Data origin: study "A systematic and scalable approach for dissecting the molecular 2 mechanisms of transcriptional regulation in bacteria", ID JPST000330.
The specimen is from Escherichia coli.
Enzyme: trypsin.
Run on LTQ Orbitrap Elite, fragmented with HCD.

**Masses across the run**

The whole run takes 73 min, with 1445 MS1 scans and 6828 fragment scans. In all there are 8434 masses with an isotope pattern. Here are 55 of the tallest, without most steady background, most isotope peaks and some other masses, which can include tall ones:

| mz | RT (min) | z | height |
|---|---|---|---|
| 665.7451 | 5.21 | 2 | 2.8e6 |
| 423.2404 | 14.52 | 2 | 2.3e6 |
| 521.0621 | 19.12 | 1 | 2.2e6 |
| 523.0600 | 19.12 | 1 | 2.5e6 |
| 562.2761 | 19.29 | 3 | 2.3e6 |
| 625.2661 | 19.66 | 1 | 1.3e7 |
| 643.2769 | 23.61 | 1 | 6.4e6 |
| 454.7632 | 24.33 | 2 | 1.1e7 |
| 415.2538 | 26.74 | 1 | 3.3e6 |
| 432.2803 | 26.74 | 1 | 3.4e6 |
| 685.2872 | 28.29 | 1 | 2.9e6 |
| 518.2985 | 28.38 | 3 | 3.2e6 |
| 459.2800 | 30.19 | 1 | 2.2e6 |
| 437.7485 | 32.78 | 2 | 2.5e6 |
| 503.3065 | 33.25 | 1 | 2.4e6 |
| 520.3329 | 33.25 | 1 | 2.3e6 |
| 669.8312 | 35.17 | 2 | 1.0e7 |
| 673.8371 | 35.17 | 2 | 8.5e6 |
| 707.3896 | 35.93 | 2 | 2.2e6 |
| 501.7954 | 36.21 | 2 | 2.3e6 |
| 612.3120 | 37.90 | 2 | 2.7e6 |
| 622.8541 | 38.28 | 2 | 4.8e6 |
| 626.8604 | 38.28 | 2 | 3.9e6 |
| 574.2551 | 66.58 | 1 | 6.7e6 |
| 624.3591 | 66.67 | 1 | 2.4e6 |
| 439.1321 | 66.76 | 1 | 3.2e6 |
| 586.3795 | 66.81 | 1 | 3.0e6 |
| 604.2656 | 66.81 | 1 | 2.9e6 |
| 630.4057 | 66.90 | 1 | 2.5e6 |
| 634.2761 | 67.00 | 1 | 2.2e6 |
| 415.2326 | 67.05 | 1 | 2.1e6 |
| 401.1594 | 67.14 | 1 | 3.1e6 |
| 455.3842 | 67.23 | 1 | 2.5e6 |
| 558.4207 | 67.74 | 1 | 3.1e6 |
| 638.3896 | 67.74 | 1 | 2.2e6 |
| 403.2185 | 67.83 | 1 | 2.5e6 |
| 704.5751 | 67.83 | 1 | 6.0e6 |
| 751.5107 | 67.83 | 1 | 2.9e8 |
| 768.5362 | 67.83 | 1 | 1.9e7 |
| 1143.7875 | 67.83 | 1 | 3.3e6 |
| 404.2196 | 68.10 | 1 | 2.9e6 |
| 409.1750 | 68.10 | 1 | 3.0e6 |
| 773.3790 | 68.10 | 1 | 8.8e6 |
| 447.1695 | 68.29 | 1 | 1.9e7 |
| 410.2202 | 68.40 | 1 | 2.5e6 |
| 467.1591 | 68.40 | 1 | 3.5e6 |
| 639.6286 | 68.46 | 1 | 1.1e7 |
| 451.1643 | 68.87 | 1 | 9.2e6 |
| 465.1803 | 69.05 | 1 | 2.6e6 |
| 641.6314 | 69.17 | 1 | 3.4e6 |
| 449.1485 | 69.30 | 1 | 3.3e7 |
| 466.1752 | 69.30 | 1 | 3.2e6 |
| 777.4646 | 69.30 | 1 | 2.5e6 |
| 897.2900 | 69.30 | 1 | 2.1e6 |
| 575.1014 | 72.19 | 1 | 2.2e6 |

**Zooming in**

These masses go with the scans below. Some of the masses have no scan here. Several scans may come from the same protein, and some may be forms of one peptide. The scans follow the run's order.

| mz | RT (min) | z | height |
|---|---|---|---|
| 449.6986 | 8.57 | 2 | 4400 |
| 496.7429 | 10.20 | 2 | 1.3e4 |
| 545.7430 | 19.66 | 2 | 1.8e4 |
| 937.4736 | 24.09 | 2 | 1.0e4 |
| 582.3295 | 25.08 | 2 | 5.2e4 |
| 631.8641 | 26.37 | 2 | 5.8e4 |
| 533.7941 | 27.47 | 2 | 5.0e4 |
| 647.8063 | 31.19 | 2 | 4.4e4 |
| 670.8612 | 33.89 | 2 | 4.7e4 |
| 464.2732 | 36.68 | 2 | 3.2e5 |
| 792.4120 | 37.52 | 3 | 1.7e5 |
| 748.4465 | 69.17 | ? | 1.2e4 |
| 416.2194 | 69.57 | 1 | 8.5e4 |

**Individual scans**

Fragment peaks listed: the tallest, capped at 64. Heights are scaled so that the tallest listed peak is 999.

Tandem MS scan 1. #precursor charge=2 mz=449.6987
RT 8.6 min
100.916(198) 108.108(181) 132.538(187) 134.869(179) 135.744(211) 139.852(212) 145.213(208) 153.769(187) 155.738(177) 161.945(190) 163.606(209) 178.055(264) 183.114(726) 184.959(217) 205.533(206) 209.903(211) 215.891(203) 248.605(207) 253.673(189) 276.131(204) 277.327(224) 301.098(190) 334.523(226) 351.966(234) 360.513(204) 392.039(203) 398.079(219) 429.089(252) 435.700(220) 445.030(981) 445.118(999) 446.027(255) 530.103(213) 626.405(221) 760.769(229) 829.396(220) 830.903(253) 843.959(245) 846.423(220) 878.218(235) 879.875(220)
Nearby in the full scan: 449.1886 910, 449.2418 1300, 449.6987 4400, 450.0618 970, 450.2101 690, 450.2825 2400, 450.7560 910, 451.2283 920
Matched peaks: none
Possible sequences: no confident match

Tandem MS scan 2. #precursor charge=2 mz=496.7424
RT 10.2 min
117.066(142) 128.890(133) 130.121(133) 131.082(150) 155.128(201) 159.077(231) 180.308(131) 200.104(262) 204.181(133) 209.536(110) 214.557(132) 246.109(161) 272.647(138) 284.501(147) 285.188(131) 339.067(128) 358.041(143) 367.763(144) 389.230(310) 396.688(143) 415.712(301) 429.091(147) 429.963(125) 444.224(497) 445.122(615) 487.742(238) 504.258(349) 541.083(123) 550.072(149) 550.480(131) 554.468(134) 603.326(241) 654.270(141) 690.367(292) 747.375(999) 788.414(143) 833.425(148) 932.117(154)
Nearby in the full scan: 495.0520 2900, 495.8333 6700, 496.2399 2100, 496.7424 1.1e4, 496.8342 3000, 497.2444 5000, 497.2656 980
Matched peaks:
ion	m/z
y(1)	155.13
y(3)	389.23
y(4)	504.26
y(5)	603.33
y(6)	690.37
y(7)	747.38
b(3)	246.11
y(8)-18^2	415.71
y(9)-18^2	444.22
a(2)	117.07
precursor-18^2	487.74
int(GT-28)	131.08
int(GT)	159.08
Possible sequences:
- SGTGSVDYAK[Label:13C(6)15N(2)]	99%
Source protein: Glutamine-binding periplasmic protein (glnH, P0AEQ5)

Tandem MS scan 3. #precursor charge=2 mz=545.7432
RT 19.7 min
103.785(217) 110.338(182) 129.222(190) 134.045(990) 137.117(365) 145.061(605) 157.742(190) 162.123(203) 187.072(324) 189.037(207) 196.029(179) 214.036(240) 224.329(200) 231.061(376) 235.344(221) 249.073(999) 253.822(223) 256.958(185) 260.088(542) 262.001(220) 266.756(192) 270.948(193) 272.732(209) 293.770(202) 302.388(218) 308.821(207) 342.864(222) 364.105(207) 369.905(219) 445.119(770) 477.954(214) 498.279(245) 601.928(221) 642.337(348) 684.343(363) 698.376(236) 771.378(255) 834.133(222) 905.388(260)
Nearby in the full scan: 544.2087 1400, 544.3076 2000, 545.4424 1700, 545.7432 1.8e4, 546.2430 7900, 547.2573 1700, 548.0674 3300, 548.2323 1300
Matched peaks:
ion	m/z
y(1)	134.05
y(2)	249.07
b(2)	145.06
b(3)	260.09
b(6)	642.34
b(7)	771.38
y(2)-18	231.06
int(DFK[Label:13C(6)15N(2)]V)	498.28
Possible sequences:
- SGDFK[Label:13C(6)15N(2)]VEADD	99%
Source protein: Cyclic pyranopterin monophosphate synthase (moaC, P0A740)

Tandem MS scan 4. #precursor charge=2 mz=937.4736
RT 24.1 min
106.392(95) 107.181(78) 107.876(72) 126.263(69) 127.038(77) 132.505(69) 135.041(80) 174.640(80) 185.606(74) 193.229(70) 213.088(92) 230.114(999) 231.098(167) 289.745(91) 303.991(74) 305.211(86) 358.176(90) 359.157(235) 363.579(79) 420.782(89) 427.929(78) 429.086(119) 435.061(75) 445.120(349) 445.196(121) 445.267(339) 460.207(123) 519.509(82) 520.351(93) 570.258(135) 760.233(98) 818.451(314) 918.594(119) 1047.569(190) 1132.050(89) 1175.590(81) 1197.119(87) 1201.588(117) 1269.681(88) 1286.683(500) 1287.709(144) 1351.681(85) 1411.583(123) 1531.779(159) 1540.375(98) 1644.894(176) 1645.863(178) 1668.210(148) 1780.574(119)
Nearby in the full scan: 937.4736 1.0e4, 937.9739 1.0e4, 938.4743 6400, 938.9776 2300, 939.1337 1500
Matched peaks:
ion	m/z
y(2)	230.11
y(10)	1047.57
y(13)	1286.68
b(2)	231.10
b(3)	359.16
b(4)	460.21
b(15)	1531.78
y(13)-17	1269.68
b(2)-18	213.09
b(5)-18	570.26
int(PAK[Label:13C(6)15N(2)])	305.21
int(QTQ)	358.18
Possible sequences:
- TEQTQPAAPAK[Label:13C(6)15N(2)]PTSDIPN	90%
Source protein: Protein-export membrane protein SecG (secG, P0AGA1)

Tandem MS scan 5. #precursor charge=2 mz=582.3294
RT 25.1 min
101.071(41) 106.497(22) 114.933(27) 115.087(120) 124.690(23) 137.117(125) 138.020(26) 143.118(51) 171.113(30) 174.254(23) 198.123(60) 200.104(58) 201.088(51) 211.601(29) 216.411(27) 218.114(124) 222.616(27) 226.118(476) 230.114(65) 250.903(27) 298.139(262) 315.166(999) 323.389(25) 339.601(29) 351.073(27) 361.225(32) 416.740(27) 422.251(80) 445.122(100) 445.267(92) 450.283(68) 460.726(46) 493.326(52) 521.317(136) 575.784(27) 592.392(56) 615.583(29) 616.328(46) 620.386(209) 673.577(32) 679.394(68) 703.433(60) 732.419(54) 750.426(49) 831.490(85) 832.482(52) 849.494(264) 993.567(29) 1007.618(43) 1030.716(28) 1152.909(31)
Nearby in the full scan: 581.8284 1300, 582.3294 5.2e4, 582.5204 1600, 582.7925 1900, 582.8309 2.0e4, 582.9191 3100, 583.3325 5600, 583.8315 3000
Matched peaks:
ion	m/z
y(2)	218.11
y(3)	315.17
b(2)	171.11
b(4)	422.25
b(5)	521.32
b(6)	620.39
b(7)^2	361.23
b(8)	849.49
y(2)-18	200.10
y(2)-17	201.09
y(3)-17	298.14
b(7)-18	703.43
b(8)-18	831.49
b(8)-17^2	416.74
a(2)	143.12
a(5)	493.33
a(6)	592.39
int(QP-28)	198.12
int(QP)	226.12
int(TQ)	230.11
int(K[Label:13C(6)15N(2)]DVV)	450.28
imm. Q	101.07
b(8)-18 13C	832.48
Possible sequences:
- GIK[Label:13C(6)15N(2)]DVVTQPQA	99%
Source protein: Outer membrane protein A (ompA, P0A911)

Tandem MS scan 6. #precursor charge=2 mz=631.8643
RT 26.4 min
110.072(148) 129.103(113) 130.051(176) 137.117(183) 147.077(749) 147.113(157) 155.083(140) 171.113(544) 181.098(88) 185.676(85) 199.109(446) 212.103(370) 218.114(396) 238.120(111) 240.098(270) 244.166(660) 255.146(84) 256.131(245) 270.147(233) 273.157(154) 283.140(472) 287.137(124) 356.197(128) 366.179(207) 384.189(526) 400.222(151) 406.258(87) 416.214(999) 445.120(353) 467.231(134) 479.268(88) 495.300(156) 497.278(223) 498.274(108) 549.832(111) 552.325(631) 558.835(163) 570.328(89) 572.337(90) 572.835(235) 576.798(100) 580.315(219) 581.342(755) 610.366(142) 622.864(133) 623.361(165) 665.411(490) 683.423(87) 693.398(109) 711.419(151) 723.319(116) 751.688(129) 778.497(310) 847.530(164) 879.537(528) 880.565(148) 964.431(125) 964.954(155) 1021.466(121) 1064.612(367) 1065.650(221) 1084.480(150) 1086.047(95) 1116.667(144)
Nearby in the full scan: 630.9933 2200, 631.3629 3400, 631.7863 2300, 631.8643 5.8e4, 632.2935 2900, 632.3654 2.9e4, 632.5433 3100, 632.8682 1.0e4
Matched peaks:
ion	m/z
y(1)	147.08
y(2)	218.11
y(4)	416.21
y(5)	552.33
y(6)	665.41
y(7)	778.50
y(8)	879.54
y(10)	1064.61
y(11)^2	581.34
b(2)	199.11
b(3)	256.13
b(4)	384.19
b(7)	711.42
b(8)	847.53
b(11)	1116.67
b(11)^2	558.84
y(1)-17	130.05
y(9)-18^2	495.30
y(11)-18^2	572.34
y(11)-17^2	572.84
b(2)-18	181.10
b(3)-18	238.12
b(4)-18	366.18
b(5)-18	467.23
b(6)-18	580.32
b(7)-18	693.40
b(11)-18^2	549.83
a(2)	171.11
a(4)	356.20
precursor-18^2	622.86
precursor-17^2	623.36
int(PG)	155.08
int(PTA)	270.15
int(PGQ)	283.14
int(GQT)	287.14
int(GQTL)	400.22
int(K[Label:13C(6)15N(2)]PTA)	406.26
int(PGQTL)	497.28
int(PGQTLL)	610.37
int(PGQTL) 13C	498.27
Possible sequences:
- TPGQTLLK[Label:13C(6)15N(2)]PTAQ	99%
Source protein: Spermidine N(1)-acetyltransferase (speG, P0A952)

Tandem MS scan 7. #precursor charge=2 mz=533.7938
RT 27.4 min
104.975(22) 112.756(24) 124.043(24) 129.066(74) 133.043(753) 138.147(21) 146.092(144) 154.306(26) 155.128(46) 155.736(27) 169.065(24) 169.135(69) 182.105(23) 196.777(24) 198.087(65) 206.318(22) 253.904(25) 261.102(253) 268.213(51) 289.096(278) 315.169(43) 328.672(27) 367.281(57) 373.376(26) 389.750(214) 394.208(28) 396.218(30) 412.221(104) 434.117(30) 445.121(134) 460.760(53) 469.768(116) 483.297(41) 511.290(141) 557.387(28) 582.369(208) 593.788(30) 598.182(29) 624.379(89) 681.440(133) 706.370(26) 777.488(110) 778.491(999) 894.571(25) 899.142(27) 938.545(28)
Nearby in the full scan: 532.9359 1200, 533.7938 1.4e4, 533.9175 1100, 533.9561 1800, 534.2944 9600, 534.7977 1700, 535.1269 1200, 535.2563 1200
Matched peaks:
ion	m/z
y(1)	155.13
y(2)	268.21
y(3)	367.28
y(5)	582.37
y(6)	681.44
y(7)	778.49
y(7)^2	389.75
y(8)^2	469.77
b(2)	129.07
b(3)	289.10
y(8)-18^2	460.76
a(3)	261.10
int(VSQ)	315.17
int(PVSQ)	412.22
int(PVSQV)	511.29
int(PVSQVL)	624.38
imm. C(cam)	133.04
Possible sequences:
- AGC[Carbamidomethyl]PVSQVLK[Label:13C(6)15N(2)]	99%
Source protein: Peroxiredoxin OsmC (osmC, P0C0L2)

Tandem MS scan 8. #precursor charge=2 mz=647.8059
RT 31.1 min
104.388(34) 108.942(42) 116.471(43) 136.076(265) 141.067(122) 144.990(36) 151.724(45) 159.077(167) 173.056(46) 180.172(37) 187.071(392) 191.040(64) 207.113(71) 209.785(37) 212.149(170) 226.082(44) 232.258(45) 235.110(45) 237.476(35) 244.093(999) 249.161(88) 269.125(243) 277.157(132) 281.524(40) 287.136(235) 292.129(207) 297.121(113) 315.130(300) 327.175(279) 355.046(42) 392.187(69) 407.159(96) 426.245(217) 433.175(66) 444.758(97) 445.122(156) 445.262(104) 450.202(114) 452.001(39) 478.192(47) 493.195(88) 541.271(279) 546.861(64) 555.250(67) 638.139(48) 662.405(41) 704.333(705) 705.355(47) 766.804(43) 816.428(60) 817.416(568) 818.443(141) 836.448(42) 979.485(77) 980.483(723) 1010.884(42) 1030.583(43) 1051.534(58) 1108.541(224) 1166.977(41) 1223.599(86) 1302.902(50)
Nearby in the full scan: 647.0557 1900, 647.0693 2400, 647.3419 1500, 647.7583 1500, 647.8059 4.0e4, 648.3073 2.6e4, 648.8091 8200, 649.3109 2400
Matched peaks:
ion	m/z
y(2)	212.15
y(3)	327.18
y(4)	426.25
y(5)	541.27
y(6)	704.33
y(7)	817.42
y(8)	980.48
y(10)	1108.54
b(2)	187.07
b(3)	244.09
b(4)	315.13
b(5)	478.19
b(3)-18	226.08
b(4)-18	297.12
a(2)	159.08
a(4)	287.14
a(5)	450.20
int(DG)	173.06
int(AY-28)	207.11
int(AY)	235.11
int(YL-28)	249.16
int(YL)	277.16
int(GAY)	292.13
int(LYD)	392.19
int(DGAY)	407.16
int(YDVD)	493.20
int(YLYD)	555.25
imm. Y	136.08
Possible sequences:
- ADGAYLYDVDGK[Label:13C(6)15N(2)]	99%
Source protein: Glutamate-1-semialdehyde 2,1-aminomutase (hemL, Q8X4V5)

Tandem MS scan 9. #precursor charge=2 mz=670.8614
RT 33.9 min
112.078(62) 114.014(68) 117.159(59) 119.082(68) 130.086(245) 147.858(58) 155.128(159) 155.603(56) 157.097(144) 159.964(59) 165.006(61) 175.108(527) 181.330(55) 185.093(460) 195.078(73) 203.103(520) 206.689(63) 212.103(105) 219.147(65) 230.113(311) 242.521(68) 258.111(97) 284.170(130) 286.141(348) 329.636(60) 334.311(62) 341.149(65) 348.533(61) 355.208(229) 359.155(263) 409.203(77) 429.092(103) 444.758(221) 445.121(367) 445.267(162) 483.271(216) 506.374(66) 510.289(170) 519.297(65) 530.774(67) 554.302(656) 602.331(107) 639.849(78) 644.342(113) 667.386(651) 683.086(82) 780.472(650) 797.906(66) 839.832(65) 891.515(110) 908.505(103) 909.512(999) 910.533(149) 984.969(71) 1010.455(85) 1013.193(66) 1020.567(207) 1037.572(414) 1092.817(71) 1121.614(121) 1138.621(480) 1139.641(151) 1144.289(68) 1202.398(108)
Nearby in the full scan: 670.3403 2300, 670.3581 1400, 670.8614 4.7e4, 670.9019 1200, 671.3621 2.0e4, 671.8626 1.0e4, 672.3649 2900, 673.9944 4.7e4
Matched peaks:
ion	m/z
y(1)	155.13
y(2)	284.17
y(3)	355.21
y(4)	483.27
y(5)	554.30
y(6)	667.39
y(7)	780.47
y(8)	909.51
y(9)	1037.57
y(9)^2	519.30
y(10)	1138.62
b(2)	203.10
y(8)-18	891.52
y(9)-18^2	510.29
b(2)-18	185.09
b(3)-18	286.14
a(2)	175.11
int(TQ-18)	212.10
int(TQ)	230.11
int(QE)	258.11
int(TQE-18)	341.15
int(TQE)	359.16
y(10) 13C	1139.64
Possible sequences:
- TTTQELLAQAEK[Label:13C(6)15N(2)]	99%
Source protein: Zinc uptake regulation protein (zur, P0AC51)

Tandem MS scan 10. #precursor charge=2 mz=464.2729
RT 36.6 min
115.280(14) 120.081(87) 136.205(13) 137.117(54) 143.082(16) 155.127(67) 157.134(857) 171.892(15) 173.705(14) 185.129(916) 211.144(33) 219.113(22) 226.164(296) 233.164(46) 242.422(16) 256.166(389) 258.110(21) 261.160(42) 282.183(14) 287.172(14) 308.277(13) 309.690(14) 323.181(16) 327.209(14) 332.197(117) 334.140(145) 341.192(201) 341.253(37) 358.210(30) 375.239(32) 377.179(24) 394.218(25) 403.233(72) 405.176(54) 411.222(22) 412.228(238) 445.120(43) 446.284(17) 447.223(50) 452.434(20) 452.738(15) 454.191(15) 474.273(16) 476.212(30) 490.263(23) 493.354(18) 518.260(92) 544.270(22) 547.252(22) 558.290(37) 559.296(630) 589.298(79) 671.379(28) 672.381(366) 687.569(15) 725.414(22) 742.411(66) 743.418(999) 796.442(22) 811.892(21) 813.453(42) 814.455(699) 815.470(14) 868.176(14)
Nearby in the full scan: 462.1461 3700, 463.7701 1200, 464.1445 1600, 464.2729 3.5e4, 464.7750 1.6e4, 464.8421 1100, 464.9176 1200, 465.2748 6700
Matched peaks:
ion	m/z
y(1)	155.13
y(2)	226.16
y(3)	341.19
y(4)	412.23
y(5)	559.30
y(6)	672.38
y(7)	743.42
y(8)	814.46
b(2)	185.13
b(3)	256.17
y(1)-18	137.12
y(3)-18	323.18
y(4)-18	394.22
y(7)-18	725.41
y(8)-18	796.44
a(2)	157.13
int(AA)	143.08
int(FA)	219.11
int(LF-28)	233.16
int(ADA)	258.11
int(LF)	261.16
int(ALF)	332.20
int(FAD)	334.14
int(AALF)	403.23
int(FADA)	405.18
int(LFAD)	447.22
imm. F	120.08
y(8) 13C	815.47
Possible sequences:
- LAALFADAK[Label:13C(6)15N(2)]	99%
Source protein: Isochorismate synthase EntC (entC, P0AEJ3)

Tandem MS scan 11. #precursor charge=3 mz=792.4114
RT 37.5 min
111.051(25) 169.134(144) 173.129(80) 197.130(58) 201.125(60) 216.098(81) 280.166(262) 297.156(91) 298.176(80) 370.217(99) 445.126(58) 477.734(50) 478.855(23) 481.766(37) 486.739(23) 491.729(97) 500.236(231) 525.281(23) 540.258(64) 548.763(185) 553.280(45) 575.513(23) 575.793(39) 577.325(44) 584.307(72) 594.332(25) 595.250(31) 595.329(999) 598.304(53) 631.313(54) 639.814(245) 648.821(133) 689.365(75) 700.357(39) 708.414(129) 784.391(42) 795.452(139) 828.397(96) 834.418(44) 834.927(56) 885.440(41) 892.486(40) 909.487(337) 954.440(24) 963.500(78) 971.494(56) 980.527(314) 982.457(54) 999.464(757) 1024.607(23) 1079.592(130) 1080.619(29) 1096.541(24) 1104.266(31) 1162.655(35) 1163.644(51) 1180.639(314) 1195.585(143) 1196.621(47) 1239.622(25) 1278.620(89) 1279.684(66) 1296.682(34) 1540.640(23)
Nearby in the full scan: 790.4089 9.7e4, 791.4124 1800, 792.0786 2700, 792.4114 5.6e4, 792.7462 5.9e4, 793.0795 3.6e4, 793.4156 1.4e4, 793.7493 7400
Matched peaks:
ion	m/z
y(4)	370.22
y(6)	595.33
y(6)^2	298.18
y(7)	708.41
y(8)	795.45
y(9)	909.49
y(10)	980.53
y(11)	1079.59
y(12)	1180.64
y(13)	1279.68
b(2)	216.10
b(5)	553.28
b(6)	700.36
b(7)	828.40
b(8)	885.44
b(9)	999.46
b(9)^2	500.24
b(10)	1096.54
b(10)^2	548.76
b(11)	1195.59
b(11)^2	598.30
b(12)^2	648.82
b(16)^2	834.42
y(6)-18	577.33
y(10)-17	963.50
y(10)-18^2	481.77
y(12)-18	1162.66
y(19)-18^2	971.49
b(9)-17	982.46
b(9)-17^2	491.73
b(10)-17^2	540.26
b(12)-18	1278.62
b(12)-18^2	639.81
b(13)-18^2	689.37
a(5)	525.28
int(PV-28)	169.13
int(TV-28)	173.13
int(PV)	197.13
int(TV)	201.13
int(PQA)	297.16
b(16)^2 13C	834.93
y(12)-18 13C	1163.64
Possible sequences:
- SQTVHFQGNPVTVANSIPQAGSK[Label:13C(6)15N(2)]	99%
Source protein: Thiol peroxidase (tpx, P0A864)

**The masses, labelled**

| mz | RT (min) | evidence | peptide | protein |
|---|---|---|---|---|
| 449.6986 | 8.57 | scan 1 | unknown | - |
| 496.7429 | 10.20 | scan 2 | SGTGSVDYAK[Label:13C(6)15N(2)] | glnH |
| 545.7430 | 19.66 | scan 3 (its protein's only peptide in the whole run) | SGDFK[Label:13C(6)15N(2)]VEADD | moaC (rests on one peptide) |
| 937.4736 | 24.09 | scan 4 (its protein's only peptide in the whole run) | TEQTQPAAPAK[Label:13C(6)15N(2)]PTSDIPN | secG (rests on one peptide) |
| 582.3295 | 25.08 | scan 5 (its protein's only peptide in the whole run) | GIK[Label:13C(6)15N(2)]DVVTQPQA | ompA (rests on one peptide) |
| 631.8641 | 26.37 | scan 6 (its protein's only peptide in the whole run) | TPGQTLLK[Label:13C(6)15N(2)]PTAQ | speG (rests on one peptide) |
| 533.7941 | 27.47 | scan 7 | AGC[Carbamidomethyl]PVSQVLK[Label:13C(6)15N(2)] | osmC |
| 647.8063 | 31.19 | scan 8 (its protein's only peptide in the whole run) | ADGAYLYDVDGK[Label:13C(6)15N(2)] | hemL (rests on one peptide) |
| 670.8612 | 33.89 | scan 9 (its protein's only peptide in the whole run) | TTTQELLAQAEK[Label:13C(6)15N(2)] | zur (rests on one peptide) |
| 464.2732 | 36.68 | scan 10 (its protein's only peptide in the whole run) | LAALFADAK[Label:13C(6)15N(2)] | entC (rests on one peptide) |
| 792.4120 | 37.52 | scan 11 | SQTVHFQGNPVTVANSIPQAGSK[Label:13C(6)15N(2)] | tpx |
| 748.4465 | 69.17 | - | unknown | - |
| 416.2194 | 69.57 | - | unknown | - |